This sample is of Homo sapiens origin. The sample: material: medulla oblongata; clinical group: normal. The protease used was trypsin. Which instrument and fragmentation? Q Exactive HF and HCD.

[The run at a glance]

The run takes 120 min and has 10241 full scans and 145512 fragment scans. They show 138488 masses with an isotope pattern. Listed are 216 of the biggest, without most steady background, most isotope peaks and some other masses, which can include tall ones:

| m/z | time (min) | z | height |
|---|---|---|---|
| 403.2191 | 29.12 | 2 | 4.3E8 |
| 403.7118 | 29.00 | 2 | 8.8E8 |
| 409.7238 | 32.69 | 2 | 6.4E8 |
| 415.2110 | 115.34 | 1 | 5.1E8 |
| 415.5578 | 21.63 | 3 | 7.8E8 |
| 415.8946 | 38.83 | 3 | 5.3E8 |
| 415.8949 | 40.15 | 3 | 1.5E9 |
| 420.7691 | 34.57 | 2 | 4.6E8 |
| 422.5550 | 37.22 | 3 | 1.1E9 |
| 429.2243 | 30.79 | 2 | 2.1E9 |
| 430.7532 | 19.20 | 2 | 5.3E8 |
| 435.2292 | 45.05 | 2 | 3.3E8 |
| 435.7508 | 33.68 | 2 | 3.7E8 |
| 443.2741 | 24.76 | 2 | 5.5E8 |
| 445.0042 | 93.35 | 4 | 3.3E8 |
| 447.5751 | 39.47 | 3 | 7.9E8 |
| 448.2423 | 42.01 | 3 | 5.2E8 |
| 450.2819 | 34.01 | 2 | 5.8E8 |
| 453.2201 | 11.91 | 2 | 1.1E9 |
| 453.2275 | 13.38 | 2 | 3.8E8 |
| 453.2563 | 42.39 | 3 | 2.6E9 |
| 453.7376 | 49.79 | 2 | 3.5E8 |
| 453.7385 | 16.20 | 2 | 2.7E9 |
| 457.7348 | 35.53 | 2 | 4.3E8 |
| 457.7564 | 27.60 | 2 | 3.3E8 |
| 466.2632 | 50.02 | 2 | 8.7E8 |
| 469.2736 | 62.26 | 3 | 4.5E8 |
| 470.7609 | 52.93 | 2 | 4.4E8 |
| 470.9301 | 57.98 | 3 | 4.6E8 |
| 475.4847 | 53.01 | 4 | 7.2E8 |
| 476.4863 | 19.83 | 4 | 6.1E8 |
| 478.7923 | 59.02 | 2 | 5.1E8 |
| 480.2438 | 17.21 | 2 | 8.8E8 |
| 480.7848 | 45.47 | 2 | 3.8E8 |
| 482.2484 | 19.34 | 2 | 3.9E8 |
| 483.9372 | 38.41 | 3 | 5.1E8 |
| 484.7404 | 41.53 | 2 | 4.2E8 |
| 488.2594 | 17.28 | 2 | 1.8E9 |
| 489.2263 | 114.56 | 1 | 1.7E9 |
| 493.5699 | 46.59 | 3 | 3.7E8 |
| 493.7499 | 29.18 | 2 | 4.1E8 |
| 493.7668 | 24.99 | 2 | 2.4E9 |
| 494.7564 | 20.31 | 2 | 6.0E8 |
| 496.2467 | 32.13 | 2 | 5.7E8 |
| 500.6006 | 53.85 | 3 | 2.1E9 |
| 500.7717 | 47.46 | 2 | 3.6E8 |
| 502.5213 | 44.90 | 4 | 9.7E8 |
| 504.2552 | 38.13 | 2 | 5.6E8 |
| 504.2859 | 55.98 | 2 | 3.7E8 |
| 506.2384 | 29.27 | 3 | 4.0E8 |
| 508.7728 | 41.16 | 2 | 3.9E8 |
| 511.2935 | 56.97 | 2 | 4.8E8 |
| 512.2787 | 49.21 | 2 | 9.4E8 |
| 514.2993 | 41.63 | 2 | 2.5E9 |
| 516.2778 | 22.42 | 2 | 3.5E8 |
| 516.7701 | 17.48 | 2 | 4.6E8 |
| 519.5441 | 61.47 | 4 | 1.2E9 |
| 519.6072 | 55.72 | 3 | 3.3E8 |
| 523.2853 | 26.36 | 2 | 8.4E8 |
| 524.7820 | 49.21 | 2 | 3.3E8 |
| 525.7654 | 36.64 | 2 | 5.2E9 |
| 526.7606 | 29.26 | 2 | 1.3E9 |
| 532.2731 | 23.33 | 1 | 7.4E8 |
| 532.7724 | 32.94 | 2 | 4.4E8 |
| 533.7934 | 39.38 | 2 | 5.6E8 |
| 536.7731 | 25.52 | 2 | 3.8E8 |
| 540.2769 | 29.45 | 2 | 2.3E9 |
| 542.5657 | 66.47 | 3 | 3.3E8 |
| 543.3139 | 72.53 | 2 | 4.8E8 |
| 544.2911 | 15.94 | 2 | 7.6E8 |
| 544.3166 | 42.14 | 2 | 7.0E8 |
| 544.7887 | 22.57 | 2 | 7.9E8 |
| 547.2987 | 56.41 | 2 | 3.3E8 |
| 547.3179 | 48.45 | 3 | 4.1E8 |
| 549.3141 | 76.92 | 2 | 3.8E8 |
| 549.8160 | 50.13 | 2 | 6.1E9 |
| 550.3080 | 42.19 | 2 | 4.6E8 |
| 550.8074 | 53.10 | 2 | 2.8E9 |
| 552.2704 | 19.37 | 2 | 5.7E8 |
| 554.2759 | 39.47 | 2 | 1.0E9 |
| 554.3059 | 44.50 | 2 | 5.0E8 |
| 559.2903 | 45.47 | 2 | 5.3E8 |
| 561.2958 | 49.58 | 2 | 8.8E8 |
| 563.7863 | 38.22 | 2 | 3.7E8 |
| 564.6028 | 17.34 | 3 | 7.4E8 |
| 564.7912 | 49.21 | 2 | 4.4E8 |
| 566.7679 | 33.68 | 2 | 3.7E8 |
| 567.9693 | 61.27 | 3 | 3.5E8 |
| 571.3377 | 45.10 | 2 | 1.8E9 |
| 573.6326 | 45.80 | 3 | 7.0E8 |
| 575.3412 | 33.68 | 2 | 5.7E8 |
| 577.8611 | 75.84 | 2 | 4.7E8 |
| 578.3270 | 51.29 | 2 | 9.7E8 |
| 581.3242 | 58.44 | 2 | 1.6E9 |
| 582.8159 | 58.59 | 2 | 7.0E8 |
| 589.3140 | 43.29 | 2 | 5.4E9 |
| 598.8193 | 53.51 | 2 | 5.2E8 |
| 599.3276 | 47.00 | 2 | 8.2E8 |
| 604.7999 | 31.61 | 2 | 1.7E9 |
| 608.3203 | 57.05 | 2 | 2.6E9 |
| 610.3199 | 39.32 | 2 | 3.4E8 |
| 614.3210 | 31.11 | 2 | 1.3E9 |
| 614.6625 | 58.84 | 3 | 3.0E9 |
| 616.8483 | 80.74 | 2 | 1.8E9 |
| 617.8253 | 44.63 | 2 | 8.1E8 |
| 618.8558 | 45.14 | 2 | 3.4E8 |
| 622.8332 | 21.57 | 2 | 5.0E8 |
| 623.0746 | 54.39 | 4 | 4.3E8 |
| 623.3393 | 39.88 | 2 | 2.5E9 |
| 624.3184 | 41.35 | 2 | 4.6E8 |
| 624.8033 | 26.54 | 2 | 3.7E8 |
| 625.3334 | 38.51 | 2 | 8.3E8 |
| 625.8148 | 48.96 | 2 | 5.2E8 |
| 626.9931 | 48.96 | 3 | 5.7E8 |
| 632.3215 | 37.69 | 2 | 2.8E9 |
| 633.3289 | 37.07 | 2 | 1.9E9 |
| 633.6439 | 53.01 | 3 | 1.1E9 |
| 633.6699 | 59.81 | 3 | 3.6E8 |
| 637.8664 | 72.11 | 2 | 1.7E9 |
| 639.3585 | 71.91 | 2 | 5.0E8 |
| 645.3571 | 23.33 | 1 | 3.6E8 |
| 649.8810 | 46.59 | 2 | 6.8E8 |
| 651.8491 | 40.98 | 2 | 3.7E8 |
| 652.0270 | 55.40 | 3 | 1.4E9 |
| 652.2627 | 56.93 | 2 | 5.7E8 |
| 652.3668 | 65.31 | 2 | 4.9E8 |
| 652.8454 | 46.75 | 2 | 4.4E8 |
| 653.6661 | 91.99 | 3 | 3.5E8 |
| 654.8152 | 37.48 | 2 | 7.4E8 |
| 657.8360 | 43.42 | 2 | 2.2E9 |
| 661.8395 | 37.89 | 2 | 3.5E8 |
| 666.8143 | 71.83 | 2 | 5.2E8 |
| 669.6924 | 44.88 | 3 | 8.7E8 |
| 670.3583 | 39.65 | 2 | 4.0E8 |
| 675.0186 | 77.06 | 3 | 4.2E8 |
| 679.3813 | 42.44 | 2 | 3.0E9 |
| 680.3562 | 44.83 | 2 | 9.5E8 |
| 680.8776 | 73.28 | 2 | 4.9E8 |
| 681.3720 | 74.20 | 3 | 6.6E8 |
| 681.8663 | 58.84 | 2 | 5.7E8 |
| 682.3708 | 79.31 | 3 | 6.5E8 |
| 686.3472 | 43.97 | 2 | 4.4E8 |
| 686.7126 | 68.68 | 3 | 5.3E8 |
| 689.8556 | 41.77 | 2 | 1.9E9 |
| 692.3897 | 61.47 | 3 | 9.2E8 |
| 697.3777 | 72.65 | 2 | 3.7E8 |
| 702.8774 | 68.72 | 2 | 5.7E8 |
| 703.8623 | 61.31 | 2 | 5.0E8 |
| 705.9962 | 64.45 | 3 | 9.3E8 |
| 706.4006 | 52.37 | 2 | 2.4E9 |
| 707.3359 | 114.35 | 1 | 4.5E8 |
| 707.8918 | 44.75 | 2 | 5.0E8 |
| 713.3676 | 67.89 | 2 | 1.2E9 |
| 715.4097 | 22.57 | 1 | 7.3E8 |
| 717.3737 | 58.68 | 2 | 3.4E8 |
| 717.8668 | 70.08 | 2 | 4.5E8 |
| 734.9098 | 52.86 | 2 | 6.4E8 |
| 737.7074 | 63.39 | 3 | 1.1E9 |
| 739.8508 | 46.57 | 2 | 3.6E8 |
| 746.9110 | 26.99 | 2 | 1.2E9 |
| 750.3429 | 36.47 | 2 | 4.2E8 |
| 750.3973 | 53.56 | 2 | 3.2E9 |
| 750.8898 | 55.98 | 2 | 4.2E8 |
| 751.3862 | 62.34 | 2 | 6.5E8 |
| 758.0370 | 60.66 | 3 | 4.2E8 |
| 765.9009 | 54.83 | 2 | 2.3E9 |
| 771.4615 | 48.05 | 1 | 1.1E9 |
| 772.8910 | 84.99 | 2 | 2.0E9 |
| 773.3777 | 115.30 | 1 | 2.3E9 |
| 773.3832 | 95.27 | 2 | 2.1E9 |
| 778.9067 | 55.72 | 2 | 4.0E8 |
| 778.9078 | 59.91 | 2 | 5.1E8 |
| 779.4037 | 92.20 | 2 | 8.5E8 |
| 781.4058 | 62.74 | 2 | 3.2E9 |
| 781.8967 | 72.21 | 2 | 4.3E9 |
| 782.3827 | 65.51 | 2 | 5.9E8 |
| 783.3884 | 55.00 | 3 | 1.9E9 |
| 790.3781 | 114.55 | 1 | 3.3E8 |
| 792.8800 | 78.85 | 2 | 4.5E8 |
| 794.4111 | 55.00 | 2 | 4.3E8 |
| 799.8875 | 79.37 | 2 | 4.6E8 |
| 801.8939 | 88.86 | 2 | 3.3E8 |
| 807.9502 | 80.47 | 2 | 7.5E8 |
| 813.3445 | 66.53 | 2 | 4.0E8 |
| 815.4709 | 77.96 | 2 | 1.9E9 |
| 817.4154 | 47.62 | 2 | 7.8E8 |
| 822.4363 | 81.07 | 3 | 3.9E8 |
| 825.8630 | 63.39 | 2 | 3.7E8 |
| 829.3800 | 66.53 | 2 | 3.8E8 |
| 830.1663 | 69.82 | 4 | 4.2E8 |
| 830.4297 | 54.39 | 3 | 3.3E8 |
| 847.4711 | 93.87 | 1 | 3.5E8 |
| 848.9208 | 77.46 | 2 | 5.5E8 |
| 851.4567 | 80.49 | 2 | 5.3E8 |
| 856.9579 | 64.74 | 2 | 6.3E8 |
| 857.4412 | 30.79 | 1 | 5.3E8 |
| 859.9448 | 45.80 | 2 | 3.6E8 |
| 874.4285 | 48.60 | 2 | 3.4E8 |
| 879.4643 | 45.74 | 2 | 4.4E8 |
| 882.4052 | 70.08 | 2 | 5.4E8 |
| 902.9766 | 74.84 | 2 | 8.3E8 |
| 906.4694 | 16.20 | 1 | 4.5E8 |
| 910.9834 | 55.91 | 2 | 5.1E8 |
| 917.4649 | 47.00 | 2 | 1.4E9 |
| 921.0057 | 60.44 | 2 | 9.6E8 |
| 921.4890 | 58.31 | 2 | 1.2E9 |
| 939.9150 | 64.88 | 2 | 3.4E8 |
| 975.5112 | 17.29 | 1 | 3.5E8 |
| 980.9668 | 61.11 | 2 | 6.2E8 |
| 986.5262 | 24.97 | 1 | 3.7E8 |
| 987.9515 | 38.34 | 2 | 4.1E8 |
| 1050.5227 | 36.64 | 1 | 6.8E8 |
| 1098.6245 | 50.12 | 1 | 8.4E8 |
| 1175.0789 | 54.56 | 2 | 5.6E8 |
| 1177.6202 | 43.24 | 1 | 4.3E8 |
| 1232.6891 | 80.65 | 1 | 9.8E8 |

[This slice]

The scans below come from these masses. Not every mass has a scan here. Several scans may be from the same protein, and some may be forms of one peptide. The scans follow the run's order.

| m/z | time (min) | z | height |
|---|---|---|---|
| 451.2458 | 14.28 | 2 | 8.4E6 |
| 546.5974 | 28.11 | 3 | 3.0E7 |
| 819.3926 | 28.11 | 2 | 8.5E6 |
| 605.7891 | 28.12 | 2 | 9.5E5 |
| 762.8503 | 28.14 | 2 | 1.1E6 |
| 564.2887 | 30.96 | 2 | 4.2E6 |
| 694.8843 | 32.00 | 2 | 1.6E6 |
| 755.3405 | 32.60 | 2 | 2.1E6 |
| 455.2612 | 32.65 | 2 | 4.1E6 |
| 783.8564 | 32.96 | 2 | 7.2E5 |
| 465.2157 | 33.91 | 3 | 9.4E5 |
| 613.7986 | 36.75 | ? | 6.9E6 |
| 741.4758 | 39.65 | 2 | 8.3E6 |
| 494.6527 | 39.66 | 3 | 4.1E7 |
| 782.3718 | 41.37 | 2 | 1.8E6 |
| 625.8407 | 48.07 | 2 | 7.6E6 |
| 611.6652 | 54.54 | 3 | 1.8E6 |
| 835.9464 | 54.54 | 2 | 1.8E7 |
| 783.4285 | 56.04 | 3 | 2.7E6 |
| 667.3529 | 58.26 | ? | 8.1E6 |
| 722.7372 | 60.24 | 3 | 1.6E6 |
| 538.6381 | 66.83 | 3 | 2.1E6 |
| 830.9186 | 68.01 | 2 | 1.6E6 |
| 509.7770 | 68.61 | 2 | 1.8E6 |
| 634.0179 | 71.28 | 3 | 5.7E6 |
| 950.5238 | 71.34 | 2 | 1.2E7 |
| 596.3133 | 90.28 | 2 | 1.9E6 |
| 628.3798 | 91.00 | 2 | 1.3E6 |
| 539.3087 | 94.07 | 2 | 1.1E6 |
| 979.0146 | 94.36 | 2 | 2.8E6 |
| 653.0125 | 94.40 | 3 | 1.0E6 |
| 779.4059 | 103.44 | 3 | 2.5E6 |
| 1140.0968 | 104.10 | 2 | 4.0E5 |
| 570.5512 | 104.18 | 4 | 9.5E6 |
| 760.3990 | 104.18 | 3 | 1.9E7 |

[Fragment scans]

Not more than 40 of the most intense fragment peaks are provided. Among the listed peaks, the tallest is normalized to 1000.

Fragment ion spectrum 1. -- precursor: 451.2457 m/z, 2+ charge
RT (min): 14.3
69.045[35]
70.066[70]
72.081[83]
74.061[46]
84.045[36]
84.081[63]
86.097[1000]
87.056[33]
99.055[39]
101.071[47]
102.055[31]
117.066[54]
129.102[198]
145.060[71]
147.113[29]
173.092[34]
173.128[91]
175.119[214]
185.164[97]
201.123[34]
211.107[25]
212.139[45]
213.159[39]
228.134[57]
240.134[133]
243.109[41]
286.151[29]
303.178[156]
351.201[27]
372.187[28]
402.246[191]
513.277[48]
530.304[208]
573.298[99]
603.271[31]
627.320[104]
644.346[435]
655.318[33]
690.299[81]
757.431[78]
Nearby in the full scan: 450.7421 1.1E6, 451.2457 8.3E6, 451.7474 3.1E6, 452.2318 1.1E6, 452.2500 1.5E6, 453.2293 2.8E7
Candidates, best first:
1. GSLNQVQR (0.99)
Protein: Myelin P2 protein (PMP2, P02689)
Assignments:
y(1)	175.119
y(2)	303.178
y(3)	402.246
y(4)	530.304
y(5)	644.346
y(6)	757.431
b(2)	145.060
b(4)	372.187
y(2)-NH3	286.151
y(4)-NH3	513.277
y(5)-NH3	627.320
b(3)-H2O	240.134
a(2)	117.066
internal SL-CO	173.128
internal SL	201.123
internal LN	228.134
internal NQ	243.109
imm V	72.081
imm Q-NH3	84.045
imm L/I	86.097
imm N	87.056
imm Q	101.071

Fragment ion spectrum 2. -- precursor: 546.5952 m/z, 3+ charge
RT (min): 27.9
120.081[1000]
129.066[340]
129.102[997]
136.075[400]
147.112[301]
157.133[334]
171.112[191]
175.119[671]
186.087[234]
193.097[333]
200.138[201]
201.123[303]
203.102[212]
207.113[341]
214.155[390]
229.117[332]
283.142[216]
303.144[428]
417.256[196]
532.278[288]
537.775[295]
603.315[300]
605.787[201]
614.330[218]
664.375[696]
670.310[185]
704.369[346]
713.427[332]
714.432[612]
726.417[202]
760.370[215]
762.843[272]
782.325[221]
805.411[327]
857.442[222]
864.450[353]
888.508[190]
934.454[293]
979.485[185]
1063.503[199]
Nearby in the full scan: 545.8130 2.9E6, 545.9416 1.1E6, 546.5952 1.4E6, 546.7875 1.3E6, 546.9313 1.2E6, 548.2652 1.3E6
Candidates, best first:
1. LGQEFEETTADNRK (0.99)
Protein: Myelin P2 protein (PMP2, P02689)
Assignments:
y(1)	147.112
y(3)	417.256
y(4)	532.278
y(5)	603.315
y(6)	704.369
y(7)	805.411
y(8)	934.454
y(9)	1063.503
y(10) 2+	605.787
y(11) 2+	670.310
y(13) 2+	762.843
b(2)	171.112
y(1)-H2O	129.102
imm F	120.081

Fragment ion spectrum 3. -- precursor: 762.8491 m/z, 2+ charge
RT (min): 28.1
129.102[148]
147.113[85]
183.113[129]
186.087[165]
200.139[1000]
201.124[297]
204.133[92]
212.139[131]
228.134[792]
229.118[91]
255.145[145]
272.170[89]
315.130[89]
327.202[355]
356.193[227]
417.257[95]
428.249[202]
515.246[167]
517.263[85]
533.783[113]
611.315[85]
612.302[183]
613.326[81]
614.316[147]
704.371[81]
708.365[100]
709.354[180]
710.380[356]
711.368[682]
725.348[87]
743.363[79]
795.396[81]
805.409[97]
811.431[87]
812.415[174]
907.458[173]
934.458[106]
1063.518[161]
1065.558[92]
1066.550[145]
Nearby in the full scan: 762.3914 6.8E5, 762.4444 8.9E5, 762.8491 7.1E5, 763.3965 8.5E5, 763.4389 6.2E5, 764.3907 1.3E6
Compared with scan 2, this peptide measures about 113.08 Da lighter. The two peak together, so the shorter may have broken off the longer in the ion source. The peaks in common include that scan's y(1), y(3), y(6), y(7) and y(8).
Candidates, best first:
1. GQEFEETTADNRK (0.90)
Protein: Myelin P2 protein (PMP2, P02689)
Assignments:
y(1)	147.113
y(3)	417.257
y(6)	704.371
y(7)	805.409
y(8)	934.458
b(2)	186.087
b(3)	315.130
y(1)-H2O	129.102

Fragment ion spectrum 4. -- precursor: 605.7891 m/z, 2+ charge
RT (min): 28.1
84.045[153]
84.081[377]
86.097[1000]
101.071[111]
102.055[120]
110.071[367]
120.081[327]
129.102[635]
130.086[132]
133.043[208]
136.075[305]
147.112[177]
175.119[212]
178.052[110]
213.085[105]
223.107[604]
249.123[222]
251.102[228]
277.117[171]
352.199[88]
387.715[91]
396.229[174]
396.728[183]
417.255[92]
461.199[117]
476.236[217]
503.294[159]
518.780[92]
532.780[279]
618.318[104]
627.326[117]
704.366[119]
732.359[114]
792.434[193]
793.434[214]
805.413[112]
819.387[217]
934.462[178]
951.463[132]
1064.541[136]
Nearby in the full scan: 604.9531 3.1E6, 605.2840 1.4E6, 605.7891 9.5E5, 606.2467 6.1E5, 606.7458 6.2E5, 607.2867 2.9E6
Against scan 3, the neutral mass is about 314.12 Da lighter. Recurring here: scan 3's y(1), y(3), y(6), y(7) and y(8).
Candidates, best first:
1. FEETTADNRK (0.90)
Protein: Myelin P2 protein (PMP2, P02689)
Assignments:
y(1)	147.112
y(3)	417.255
y(6)	704.366
y(7)	805.413
y(8)	934.462
b(2)	277.117
y(1)-H2O	129.102
y(1)-NH3	130.086
a(2)	249.123
imm E-H2O	84.045
imm K-NH3	84.081
imm E	102.055
imm F	120.081

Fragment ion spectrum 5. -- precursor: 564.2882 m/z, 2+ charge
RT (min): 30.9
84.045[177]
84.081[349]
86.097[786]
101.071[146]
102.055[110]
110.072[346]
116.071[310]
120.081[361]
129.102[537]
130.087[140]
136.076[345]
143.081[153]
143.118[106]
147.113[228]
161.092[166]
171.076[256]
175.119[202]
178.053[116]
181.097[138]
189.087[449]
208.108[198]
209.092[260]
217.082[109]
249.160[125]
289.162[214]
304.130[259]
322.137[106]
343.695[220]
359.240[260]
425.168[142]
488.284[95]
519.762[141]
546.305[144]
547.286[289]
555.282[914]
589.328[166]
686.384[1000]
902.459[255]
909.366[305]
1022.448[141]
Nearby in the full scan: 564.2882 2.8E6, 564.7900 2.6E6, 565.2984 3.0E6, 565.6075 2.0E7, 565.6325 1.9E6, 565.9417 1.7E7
Candidates, best first:
1. QPDTPTELRA (0.99)
Protein: Maleylacetoacetate isomerase (GSTZ1, O43708)
Assignments:
y(3)	359.240
y(4)	488.284
y(5)	589.328
y(6)	686.384
y(6) 2+	343.695
y(8)	902.459
b(9) 2+	519.762
b(2)-H2O	208.108
b(2)-NH3	209.092
b(4)-NH3	425.168
a(1)	101.071
precursor-H2O 2+	555.282
internal DT-CO	189.087
internal DT	217.082
imm E-H2O	84.045
imm L/I	86.097
imm E	102.055

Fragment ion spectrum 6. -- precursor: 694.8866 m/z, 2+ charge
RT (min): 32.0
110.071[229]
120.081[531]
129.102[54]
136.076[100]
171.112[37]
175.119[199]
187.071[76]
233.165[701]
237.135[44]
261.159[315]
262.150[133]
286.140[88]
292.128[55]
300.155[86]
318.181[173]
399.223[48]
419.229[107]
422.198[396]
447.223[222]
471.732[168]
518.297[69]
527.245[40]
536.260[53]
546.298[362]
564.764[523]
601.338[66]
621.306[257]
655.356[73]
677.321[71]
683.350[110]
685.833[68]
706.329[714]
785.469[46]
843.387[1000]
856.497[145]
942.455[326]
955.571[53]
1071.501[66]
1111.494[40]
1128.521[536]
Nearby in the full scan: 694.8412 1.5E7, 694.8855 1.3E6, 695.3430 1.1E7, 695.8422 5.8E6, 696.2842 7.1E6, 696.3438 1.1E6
Candidates, best first:
1. AAYQVAALPK(cam)GSR (0.40)
2. something else (0.60)
Protein: 2-iminobutanoate/2-iminopropanoate deaminase (RIDA, P52758), if the peptide is right
Assignments:
y(1)	175.119
y(2)	262.150
y(5)	601.338
y(7)	785.469
y(8)	856.497
y(9)	955.571
imm Y	136.076

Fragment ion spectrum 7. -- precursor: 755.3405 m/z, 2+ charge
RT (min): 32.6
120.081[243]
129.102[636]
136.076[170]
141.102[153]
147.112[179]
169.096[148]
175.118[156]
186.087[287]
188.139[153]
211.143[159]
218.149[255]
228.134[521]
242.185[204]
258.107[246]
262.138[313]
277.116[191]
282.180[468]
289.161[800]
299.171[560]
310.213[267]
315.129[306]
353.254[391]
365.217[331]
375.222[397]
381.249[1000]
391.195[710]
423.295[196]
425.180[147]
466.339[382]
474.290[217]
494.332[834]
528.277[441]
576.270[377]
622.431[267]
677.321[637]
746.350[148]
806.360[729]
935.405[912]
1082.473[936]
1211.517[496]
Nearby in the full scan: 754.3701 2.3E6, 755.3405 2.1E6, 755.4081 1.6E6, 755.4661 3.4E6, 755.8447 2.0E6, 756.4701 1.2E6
Relative to scan 2, the neutral mass is about 128.10 Da lighter. Shifted by that mass: that scan's y(3) to 289.161 (y(2) here), y(6) to 576.270 (y(5) here), y(7) to 677.321 (y(6) here), y(8) to 806.360 (y(7) here), y(9) to 935.405 (y(8) here).
Candidates, best first:
1. LGQEFEETTADNR (0.99)
Protein: Myelin P2 protein (PMP2, P02689)
Assignments:
y(1)	175.118
y(2)	289.161
y(5)	576.270
y(6)	677.321
y(7)	806.360
y(8)	935.405
y(9)	1082.473
y(10)	1211.517
b(3)	299.171
internal GQE	315.129
imm F	120.081

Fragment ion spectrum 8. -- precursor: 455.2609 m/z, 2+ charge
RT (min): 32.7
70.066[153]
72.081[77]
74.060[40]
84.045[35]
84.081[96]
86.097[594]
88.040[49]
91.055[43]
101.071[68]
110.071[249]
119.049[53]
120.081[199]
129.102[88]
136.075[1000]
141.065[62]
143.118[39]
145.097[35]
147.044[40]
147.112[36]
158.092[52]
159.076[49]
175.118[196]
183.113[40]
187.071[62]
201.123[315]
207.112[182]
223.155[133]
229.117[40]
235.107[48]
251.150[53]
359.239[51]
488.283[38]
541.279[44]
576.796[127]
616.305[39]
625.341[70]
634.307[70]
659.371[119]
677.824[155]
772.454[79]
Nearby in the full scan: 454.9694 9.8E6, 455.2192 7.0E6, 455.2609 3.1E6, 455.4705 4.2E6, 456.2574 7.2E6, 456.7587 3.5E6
Candidates, best first:
1. HIEELLR (0.30)
2. something else (0.70)
Protein: COP9 signalosome complex subunit 2 (COPS2, P61201), if the peptide is right
Assignments:
y(1)	175.118
y(5)	659.371
y(6)	772.454
b(2)	251.150
y(1)-NH3	158.092
a(2)	223.155
imm E-H2O	84.045
imm L/I	86.097
imm H	110.071

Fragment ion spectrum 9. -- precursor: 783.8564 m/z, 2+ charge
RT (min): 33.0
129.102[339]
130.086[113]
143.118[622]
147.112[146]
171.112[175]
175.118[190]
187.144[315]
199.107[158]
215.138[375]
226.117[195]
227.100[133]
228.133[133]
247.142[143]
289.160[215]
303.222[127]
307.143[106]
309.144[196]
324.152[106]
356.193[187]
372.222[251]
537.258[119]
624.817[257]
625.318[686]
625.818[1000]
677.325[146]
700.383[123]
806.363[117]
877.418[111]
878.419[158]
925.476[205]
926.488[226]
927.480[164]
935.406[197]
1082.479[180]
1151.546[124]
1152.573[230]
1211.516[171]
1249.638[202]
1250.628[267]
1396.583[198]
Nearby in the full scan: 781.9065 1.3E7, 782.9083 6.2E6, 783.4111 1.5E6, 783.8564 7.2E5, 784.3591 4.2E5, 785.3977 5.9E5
Against scan 7, the neutral mass is about 57.03 Da heavier. Recurring here: scan 7's y(1), y(2), y(6), y(7), y(8), y(9) and y(10). Moved by the same mass: that scan's b(3) to 356.193.
Candidates, best first:
1. (cam)-LGQEFEETTADNR (0.85)
2. something else (0.15)
Protein: Myelin P2 protein (PMP2, P02689)
Assignments:
y(1)	175.118
y(2)	289.160
y(6)	677.325
y(7)	806.363
y(8)	935.406
y(9)	1082.479
y(10)	1211.516
y(12)	1396.583
b(1)	171.112
b(2)	228.133
b(3)	356.193
a(1)	143.118

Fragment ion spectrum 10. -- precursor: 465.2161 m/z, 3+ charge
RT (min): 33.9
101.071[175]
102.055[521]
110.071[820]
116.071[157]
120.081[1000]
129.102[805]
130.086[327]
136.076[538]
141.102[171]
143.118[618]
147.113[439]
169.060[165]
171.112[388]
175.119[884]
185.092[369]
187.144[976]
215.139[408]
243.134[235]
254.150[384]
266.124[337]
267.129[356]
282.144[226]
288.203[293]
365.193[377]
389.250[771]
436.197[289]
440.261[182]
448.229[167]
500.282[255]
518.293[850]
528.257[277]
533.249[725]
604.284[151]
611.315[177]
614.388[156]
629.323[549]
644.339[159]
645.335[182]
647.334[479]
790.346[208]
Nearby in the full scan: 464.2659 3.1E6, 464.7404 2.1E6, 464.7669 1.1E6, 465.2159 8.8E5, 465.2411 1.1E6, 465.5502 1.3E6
Candidates, best first:
1. HQVYFDAPTC(cam)R (0.99)
Protein: Synaptophysin (SYP, P08247)
Assignments:
y(1)	175.119
y(3)	436.197
y(4)	533.249
y(4) 2+	267.129
y(5)	604.284
b(2)	266.124
b(3)	365.193
b(4)	528.257
b(6)	790.346
imm Q	101.071
imm H	110.071
imm F	120.081
imm Y	136.076

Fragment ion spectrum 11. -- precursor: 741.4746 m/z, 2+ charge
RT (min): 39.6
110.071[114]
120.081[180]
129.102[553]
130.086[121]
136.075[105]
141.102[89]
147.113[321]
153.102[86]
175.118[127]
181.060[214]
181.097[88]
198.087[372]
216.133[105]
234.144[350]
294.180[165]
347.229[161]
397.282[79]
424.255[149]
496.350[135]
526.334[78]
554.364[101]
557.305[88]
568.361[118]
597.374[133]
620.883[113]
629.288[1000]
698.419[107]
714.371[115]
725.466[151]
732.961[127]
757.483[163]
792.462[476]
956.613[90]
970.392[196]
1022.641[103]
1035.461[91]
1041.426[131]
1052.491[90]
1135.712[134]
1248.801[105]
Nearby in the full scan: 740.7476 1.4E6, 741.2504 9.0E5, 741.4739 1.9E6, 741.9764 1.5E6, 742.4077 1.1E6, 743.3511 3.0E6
Candidates, best first:
1. KLGNLAKPTVIISK (0.99)
Protein: Myelin P2 protein (PMP2, P02689)
Assignments:
y(1)	147.113
y(2)	234.144
y(3)	347.229
y(7)	757.483
y(9)	956.613
y(12) 2+	620.883
b(5)	526.334
b(6)	597.374
b(7)	725.466
b(10)	1022.641
b(11)	1135.712
b(11) 2+	568.361
b(12)	1248.801
y(1)-H2O	129.102
y(1)-NH3	130.086
y(2)-H2O	216.133
precursor-NH3 2+	732.961

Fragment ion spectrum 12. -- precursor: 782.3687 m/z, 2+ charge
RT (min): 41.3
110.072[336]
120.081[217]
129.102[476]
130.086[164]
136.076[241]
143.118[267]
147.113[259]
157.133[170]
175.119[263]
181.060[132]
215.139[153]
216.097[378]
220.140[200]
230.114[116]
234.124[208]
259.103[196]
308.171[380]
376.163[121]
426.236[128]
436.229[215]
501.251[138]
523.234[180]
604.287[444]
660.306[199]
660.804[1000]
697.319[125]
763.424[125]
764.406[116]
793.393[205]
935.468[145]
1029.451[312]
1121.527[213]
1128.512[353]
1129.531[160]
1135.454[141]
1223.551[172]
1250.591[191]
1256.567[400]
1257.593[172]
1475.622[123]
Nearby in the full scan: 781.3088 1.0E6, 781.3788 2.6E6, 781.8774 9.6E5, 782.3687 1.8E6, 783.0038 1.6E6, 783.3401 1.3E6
Relative to scan 10, this peptide measures about 170.10 Da heavier. The peaks in common include scan 10's y(1) and y(5). Shifted by that mass: that scan's b(2) to 436.229 (b(3) here).
Candidates, best first:
1. (cam)-LHQVYFDAPTC(cam)R (0.75)
2. LH(cam)QVYFDAPTC(cam)R (0.05)
3. something else (0.20)
Protein: Synaptophysin (SYP, P08247), if the peptide is right
Assignments under the best match:
y(1)	175.119
y(5)	604.287
y(8)	1029.451
y(9)	1128.512
y(10)	1256.567
y(11) 2+	697.319
b(2)	308.171
b(3)	436.229
a(1)	143.118
imm H	110.072
imm F	120.081
imm Y	136.076

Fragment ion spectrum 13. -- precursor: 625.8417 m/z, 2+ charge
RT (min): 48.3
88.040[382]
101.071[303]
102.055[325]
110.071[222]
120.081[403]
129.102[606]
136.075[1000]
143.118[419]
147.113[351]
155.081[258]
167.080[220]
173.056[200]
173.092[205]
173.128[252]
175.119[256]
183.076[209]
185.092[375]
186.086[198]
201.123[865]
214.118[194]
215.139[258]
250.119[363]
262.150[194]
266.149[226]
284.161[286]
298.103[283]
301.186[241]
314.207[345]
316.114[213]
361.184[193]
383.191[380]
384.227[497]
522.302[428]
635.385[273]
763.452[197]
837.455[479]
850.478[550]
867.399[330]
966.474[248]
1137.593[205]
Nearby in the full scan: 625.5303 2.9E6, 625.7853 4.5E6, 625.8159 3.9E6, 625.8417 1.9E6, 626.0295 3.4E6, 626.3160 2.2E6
Candidates, best first:
1. LGTESQIFISR (0.99)
Protein: Rab GDP dissociation inhibitor beta (GDI2, P50395)
Assignments:
y(1)	175.119
y(2)	262.150
y(4)	522.302
y(5)	635.385
y(6)	763.452
y(7)	850.478
y(10)	1137.593
b(4)-H2O	383.191
a(2)	143.118
imm Q	101.071
imm E	102.055
imm F	120.081

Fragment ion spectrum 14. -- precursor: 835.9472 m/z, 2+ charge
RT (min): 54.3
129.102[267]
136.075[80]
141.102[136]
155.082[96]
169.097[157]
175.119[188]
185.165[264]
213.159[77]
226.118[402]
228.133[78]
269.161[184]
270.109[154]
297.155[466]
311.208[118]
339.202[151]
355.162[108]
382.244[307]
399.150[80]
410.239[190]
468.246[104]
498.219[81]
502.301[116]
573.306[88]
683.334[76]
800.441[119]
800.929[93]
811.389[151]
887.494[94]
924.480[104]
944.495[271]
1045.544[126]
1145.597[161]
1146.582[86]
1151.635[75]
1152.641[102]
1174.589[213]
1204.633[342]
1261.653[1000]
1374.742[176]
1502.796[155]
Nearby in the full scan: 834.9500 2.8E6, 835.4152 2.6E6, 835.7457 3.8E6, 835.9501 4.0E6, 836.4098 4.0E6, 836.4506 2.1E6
Candidates, best first: no reliable match

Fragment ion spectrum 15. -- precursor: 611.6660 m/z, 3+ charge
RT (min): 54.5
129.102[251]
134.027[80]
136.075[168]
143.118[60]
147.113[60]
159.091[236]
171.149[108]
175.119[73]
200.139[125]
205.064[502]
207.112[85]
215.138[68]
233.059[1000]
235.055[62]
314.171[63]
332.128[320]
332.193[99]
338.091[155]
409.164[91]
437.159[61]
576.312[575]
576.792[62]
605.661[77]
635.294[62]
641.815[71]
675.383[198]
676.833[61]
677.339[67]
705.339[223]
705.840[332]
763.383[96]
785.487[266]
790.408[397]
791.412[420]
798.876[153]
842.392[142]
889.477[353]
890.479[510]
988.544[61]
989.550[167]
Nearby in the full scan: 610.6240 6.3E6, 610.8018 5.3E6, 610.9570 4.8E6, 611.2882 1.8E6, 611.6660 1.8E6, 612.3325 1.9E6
Candidates, best first:
1. ELDKVVTTAIKEETEK (0.60)
2. something else (0.40)
Protein: Dystonin (DST, Q03001), if the peptide is right
Assignments:
y(1)	147.113
y(5)	635.294
y(6)	763.383
y(1)-H2O	129.102
a(2)	215.138
precursor-H2O 3+	605.661

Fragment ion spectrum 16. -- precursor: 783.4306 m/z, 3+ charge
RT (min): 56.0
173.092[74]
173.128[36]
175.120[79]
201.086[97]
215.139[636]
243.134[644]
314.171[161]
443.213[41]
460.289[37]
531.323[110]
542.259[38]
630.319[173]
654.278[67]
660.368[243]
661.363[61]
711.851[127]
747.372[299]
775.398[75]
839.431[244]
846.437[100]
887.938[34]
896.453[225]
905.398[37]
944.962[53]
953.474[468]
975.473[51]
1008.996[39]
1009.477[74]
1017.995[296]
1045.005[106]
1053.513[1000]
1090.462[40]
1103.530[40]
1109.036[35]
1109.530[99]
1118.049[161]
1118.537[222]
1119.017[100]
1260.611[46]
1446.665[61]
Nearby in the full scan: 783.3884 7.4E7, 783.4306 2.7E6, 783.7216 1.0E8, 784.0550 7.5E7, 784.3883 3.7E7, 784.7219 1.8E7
Candidates, best first: unknown
Seems to contain ions of: LEAENNLAAYRQEADEATLAR (3+, m/z 783.39): y(1) 175.120, b(2) 243.134, b(3) 314.171, b(4) 443.213, y(4) 460.289, y(5) 531.323, y(6) 660.368, y(7) 775.398, y(8) 846.437, y(9) 975.473, y(10) 1103.530

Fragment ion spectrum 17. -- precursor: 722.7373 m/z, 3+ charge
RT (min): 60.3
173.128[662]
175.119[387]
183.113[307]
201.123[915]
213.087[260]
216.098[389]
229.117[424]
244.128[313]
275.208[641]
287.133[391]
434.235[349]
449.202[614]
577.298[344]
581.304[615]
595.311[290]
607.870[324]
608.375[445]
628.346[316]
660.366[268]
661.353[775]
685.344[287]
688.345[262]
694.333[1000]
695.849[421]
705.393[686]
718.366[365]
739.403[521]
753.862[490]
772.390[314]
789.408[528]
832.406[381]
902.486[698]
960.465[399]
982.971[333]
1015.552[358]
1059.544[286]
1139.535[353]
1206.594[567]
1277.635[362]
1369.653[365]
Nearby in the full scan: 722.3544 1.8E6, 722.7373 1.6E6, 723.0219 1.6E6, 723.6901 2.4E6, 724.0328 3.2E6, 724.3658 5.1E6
Candidates, best first:
1. HKVLQSQLDTLLQGQESIK picked at isotope +1 (0.60)
2. something else (0.40)
Protein: Tripartite motif-containing protein 2 (TRIM2, Q9C040), if the peptide is right
Assignments:
y(6)	661.353
y(7)	789.408
y(8)	902.486
y(7)-NH3	772.390

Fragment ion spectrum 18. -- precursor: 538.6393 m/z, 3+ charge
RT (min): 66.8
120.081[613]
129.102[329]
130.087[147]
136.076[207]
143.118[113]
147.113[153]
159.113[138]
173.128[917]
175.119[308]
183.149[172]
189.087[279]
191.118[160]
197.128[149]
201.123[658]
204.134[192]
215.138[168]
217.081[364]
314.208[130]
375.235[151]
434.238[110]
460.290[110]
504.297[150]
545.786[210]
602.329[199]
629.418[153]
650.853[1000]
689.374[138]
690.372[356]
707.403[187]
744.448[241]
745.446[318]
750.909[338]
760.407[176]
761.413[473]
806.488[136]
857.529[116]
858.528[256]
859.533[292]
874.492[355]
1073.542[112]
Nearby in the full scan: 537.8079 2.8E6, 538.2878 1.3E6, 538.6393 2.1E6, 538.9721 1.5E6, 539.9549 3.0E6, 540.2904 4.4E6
Candidates, best first:
1. ISLPLGSEERPFLR (0.90)
Protein: Semaphorin-4B (SEMA4B, Q9NPR2)
Assignments:
y(1)	175.119
y(9) 2+	545.786
y(10) 2+	602.329
y(11) 2+	650.853
y(11) 3+	434.238
y(12) 2+	707.403
y(13) 2+	750.909
b(2)	201.123
b(3)	314.208
y(9)-NH3	1073.542
a(2)	173.128
internal SE-CO	189.087
internal SE	217.081
imm F	120.081

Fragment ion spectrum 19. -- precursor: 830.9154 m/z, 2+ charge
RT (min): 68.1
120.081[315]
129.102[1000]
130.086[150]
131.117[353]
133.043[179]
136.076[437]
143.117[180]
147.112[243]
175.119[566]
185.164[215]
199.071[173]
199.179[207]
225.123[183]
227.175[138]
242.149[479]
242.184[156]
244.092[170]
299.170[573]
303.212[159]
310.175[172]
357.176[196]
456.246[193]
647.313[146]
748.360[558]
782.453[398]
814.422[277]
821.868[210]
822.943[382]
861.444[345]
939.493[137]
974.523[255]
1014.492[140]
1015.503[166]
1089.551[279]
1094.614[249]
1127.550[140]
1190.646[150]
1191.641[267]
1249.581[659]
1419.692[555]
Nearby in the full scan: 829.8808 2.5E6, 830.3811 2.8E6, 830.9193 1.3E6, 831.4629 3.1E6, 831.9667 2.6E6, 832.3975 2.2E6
Candidates, best first:
1. LQGIC(cam)DLLTQTENR (0.99)
Protein: Dystonin (DST, Q03001)
Assignments:
y(1)	175.119
y(5)	647.313
y(6)	748.360
y(7)	861.444
y(8)	974.523
y(9)	1089.551
y(10)	1249.581
y(12)	1419.692
b(2)	242.149
b(3)	299.170
b(2)-NH3	225.123
imm C(cam)	133.043

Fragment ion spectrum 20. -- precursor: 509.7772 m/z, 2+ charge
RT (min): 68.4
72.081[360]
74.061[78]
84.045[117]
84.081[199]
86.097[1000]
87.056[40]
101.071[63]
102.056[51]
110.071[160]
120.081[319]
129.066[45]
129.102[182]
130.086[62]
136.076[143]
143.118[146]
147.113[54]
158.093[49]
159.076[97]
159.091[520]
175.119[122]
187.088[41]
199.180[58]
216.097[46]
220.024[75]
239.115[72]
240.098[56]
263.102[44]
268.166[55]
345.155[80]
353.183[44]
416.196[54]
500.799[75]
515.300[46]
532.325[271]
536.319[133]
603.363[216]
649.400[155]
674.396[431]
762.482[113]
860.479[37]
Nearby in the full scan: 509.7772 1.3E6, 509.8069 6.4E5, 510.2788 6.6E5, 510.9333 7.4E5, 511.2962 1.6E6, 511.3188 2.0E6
Candidates, best first:
1. TGWAAPFLR (0.99)
Protein: Synaptophysin (SYP, P08247)
Assignments:
y(1)	175.119
y(4)	532.325
y(5)	603.363
y(6)	674.396
y(7)	860.479
b(2)	159.076
b(3)	345.155
b(4)	416.196
y(1)-NH3	158.093
y(4)-NH3	515.300
a(1)	74.061
imm L/I	86.097
imm F	120.081
imm W	159.091

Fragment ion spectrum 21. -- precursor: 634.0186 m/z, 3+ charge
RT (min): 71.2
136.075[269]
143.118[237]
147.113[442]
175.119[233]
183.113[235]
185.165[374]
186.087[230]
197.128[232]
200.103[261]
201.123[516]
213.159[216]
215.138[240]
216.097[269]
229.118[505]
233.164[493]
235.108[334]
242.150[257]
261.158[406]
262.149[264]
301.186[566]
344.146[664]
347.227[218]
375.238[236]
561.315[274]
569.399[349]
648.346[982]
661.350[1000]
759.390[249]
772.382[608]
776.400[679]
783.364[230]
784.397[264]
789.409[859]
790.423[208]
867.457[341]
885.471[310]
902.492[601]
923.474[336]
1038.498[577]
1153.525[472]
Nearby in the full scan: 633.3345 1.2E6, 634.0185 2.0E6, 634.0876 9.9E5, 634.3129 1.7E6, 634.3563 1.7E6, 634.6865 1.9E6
Candidates, best first:
1. VLQSQLDTLLQGQESIK (0.90)
Protein: Tripartite motif-containing protein 2 (TRIM2, Q9C040)
Assignments:
y(1)	147.113
y(3)	347.227
y(6)	661.350
y(7)	789.409
y(8)	902.492
b(2)	213.159
b(8)	885.471
y(7)-NH3	772.382
b(8)-H2O	867.457
a(2)	185.165

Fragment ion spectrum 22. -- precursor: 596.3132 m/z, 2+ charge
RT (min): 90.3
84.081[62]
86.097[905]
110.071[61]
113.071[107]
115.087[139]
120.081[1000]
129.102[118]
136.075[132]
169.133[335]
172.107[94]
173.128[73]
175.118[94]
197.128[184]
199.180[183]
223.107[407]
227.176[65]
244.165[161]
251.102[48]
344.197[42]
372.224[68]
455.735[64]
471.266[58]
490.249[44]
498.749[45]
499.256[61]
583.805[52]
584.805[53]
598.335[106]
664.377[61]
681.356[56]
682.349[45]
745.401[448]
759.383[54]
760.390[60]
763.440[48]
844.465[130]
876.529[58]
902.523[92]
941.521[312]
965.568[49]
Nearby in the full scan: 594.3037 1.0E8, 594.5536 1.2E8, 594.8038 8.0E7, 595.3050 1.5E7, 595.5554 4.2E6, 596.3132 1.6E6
Candidates, best first:
1. SYPVFYLFR (0.99)
Protein: Endoplasmic reticulum resident protein 29 (ERP29, P30040)
Assignments:
y(1)	175.118
y(4)	598.335
y(5)	745.401
y(6)	844.465
y(7)	941.521
y(7) 2+	471.266
b(2)	251.102
a(2)	223.107
internal PV-CO	169.133
internal PV	197.128
internal PVF	344.197
imm L/I	86.097
imm F	120.081
imm Y	136.075

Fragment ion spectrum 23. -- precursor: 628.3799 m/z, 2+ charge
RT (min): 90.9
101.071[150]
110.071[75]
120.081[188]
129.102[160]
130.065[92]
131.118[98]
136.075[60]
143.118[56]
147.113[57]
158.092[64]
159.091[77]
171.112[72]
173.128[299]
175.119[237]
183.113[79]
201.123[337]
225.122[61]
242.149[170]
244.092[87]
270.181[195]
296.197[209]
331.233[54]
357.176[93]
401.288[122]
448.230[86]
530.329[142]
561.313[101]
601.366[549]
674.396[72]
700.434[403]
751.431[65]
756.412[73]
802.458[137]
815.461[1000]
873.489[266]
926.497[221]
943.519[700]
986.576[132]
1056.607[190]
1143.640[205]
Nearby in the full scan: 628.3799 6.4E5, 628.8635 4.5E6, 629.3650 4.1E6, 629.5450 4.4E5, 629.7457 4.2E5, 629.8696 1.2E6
Candidates, best first:
1. LGVLAQLIWSR (0.99)
Protein: Citrate synthase, mitochondrial (CS, O75390)
Assignments:
y(1)	175.119
y(3)	448.230
y(4)	561.313
y(5)	674.396
y(6)	802.458
y(7)	873.489
y(8)	986.576
b(2)	171.112
b(3)	270.181
y(1)-NH3	158.092
a(2)	143.118
imm Q	101.071
imm W	159.091

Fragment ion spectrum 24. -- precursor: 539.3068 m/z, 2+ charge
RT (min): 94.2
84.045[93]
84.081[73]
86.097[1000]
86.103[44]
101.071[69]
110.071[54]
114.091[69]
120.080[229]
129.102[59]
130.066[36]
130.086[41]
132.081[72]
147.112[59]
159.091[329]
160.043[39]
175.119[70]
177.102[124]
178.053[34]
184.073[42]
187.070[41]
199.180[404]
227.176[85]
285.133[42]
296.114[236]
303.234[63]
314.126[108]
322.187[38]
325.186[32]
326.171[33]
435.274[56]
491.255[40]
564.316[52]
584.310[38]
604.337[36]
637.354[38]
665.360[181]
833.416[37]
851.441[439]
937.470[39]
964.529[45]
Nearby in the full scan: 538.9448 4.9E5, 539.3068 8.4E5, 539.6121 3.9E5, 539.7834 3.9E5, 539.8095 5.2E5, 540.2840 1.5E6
Candidates, best first:
1. LLWTELFR (0.99)
Protein: NADH dehydrogenase [ubiquinone] iron-sulfur protein 8, mitochondrial (NDUFS8, O00217)
Assignments:
y(1)	175.119
y(2)	322.187
y(3)	435.274
y(4)	564.316
y(5)	665.360
y(6)	851.441
y(7)	964.529
b(2)	227.176
a(2)	199.180
imm E-H2O	84.045
imm L/I	86.097
imm F	120.080
imm W	159.091

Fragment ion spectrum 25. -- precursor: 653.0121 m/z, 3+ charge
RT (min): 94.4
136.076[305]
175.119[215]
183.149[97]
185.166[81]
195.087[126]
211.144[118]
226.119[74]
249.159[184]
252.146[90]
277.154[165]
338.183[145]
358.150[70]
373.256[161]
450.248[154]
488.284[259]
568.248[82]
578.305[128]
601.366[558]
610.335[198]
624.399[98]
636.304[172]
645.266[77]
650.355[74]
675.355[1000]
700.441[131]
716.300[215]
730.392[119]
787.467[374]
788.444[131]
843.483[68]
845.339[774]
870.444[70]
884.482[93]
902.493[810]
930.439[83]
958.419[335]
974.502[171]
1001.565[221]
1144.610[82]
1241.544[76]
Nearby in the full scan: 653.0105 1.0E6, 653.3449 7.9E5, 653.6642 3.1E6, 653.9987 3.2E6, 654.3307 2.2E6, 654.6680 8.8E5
Candidates, best first:
1. YLYPLYGLGELPQGFAR (0.99)
Protein: Rab GDP dissociation inhibitor beta (GDI2, P50395) (or a close relative)
Assignments:
y(1)	175.119
y(4)	450.248
y(5)	578.305
y(6)	675.355
y(6) 2+	338.183
y(7)	788.444
y(9)	974.502
y(11)	1144.610
b(2)	277.154
b(5)	650.355
b(7)	870.444
a(2)	249.159
imm Y	136.076

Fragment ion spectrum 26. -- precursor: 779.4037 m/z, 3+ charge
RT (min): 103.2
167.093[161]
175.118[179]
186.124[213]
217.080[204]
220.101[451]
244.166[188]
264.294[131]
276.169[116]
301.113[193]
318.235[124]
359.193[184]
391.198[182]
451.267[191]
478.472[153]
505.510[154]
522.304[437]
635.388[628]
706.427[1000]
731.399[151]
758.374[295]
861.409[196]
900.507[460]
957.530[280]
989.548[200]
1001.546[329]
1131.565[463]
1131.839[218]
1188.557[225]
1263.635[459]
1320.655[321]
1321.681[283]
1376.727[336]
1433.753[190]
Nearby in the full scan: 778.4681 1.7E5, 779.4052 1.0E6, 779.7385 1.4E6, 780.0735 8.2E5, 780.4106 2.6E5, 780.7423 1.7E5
Candidates, best first:
1. (cam)-KFDLGQDVIDFTGHALALYR (0.60)
2. KFDLGQDVIDFTGH(cam)ALALYR (0.10)
3. something else (0.30)
Protein: Rab GDP dissociation inhibitor beta (GDI2, P50395) (or a close relative), if the peptide is right
Assignments under the best match:
y(1)	175.118
y(3)	451.267
y(4)	522.304
y(5)	635.388
y(6)	706.427
y(8)	900.507
y(9)	1001.546
y(11)	1263.635
y(12)	1376.727
b(1)	186.124
b(7)	861.409
internal GQD	301.113

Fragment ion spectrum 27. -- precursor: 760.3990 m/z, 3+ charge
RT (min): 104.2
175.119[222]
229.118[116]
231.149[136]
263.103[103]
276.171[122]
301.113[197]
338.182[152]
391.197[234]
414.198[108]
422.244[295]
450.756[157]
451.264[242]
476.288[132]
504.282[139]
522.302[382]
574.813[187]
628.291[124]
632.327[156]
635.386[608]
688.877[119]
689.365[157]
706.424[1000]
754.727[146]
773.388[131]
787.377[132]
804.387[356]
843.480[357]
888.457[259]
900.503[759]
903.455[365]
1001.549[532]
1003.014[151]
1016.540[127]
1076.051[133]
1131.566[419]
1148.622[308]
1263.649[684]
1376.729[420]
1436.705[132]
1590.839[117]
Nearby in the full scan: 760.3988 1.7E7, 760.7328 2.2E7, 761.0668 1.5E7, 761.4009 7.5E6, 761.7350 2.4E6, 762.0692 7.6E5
Candidates, best first:
1. KFDLGQDVIDFTGHALALYR (0.99)
Protein: Rab GDP dissociation inhibitor beta (GDI2, P50395) (or a close relative)
Assignments:
y(1)	175.119
y(2)	338.182
y(3)	451.264
y(4)	522.302
y(5)	635.386
y(6)	706.424
y(7)	843.480
y(7) 2+	422.244
y(8)	900.503
y(8) 2+	450.756
y(9)	1001.549
y(10)	1148.622
y(10) 2+	574.813
y(11)	1263.649
y(11) 2+	632.327
y(12)	1376.729
y(14)	1590.839
y(16) 2+	888.457
y(19) 2+	1076.051
b(2)	276.171
b(3)	391.197
b(4)	504.282
b(6)	689.365
b(7)	804.387
b(8)	903.455
b(9)	1016.540
b(10)	1131.566
b(13)	1436.705
b(14) 2+	787.377
a(4)	476.288
precursor-NH3 3+	754.727
internal DL	229.118
internal FD	263.103
internal GQD	301.113
internal DLGQ	414.198

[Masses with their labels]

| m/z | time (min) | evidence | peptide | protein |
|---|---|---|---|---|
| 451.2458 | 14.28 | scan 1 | GSLNQVQR | PMP2 |
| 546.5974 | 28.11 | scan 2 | LGQEFEETTADNRK | PMP2 |
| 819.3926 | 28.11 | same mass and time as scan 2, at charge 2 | LGQEFEETTADNRK | PMP2 |
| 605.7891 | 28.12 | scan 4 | FEETTADNRK | PMP2 |
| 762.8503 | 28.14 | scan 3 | GQEFEETTADNRK | PMP2 |
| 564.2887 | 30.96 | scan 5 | QPDTPTELRA | GSTZ1 |
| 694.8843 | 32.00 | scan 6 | AAYQVAALPK(cam)GSR (only a guess) | RIDA, if the peptide is right |
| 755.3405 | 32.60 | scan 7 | LGQEFEETTADNR | PMP2 |
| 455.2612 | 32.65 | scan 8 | HIEELLR (only a guess) | COPS2, if the peptide is right |
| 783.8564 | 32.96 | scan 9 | (cam)-LGQEFEETTADNR | PMP2 |
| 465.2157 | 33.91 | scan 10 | HQVYFDAPTC(cam)R | SYP |
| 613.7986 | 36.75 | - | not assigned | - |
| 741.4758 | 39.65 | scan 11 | KLGNLAKPTVIISK | PMP2 |
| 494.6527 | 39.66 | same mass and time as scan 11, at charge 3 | KLGNLAKPTVIISK | PMP2 |
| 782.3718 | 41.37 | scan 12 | (cam)-LHQVYFDAPTC(cam)R (uncertain) | SYP, if the peptide is right |
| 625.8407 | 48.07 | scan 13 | LGTESQIFISR | GDI2 |
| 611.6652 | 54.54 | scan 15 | ELDKVVTTAIKEETEK (uncertain) | DST, if the peptide is right |
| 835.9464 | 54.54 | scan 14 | not assigned | - |
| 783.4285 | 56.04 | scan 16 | not assigned | - |
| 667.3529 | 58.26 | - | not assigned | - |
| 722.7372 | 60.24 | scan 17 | HKVLQSQLDTLLQGQESIK picked at isotope +1 (uncertain) | TRIM2, if the peptide is right |
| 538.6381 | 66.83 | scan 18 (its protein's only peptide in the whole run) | ISLPLGSEERPFLR | SEMA4B (rests on one peptide) |
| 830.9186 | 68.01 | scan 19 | LQGIC(cam)DLLTQTENR | DST |
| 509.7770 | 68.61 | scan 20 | TGWAAPFLR | SYP |
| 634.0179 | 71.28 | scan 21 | VLQSQLDTLLQGQESIK | TRIM2 |
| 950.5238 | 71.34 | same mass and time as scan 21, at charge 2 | VLQSQLDTLLQGQESIK | TRIM2 |
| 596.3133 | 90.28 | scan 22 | SYPVFYLFR | ERP29 |
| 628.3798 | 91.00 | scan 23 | LGVLAQLIWSR | CS |
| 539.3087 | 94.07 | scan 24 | LLWTELFR | NDUFS8 |
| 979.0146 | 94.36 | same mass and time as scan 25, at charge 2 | YLYPLYGLGELPQGFAR | GDI2 (or a close relative) |
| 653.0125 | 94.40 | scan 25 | YLYPLYGLGELPQGFAR | GDI2 (or a close relative) |
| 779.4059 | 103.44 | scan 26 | (cam)-KFDLGQDVIDFTGHALALYR (uncertain) | GDI2 (or a close relative), if the peptide is right |
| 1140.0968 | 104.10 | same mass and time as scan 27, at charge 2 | KFDLGQDVIDFTGHALALYR | GDI2 (or a close relative) |
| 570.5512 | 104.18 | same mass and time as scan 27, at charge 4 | KFDLGQDVIDFTGHALALYR | GDI2 (or a close relative) |
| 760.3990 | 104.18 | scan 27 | KFDLGQDVIDFTGHALALYR | GDI2 (or a close relative) |

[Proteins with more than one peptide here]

- Scans 1, 2, 3, 4, 7, 9 and 11: 6 peptides of Myelin P2 protein (PMP2, P02689). These scans cover residues 32-45, 67-80 and 90-97 of its 132 residues.
- Scans 10 and 20: 2 peptides of Synaptophysin (SYP, P08247). These scans cover residues 78-88 and 226-234 of its 313 residues. Scan 12 may belong here too.
- Scans 13, 25 and 27: 3 peptides of Rab GDP dissociation inhibitor beta (GDI2, P50395). These scans cover residues 174-193, 224-240 and 392-402 of its 445 residues. 2 of the peptides could also come from a close relative. Scan 26 may belong here too.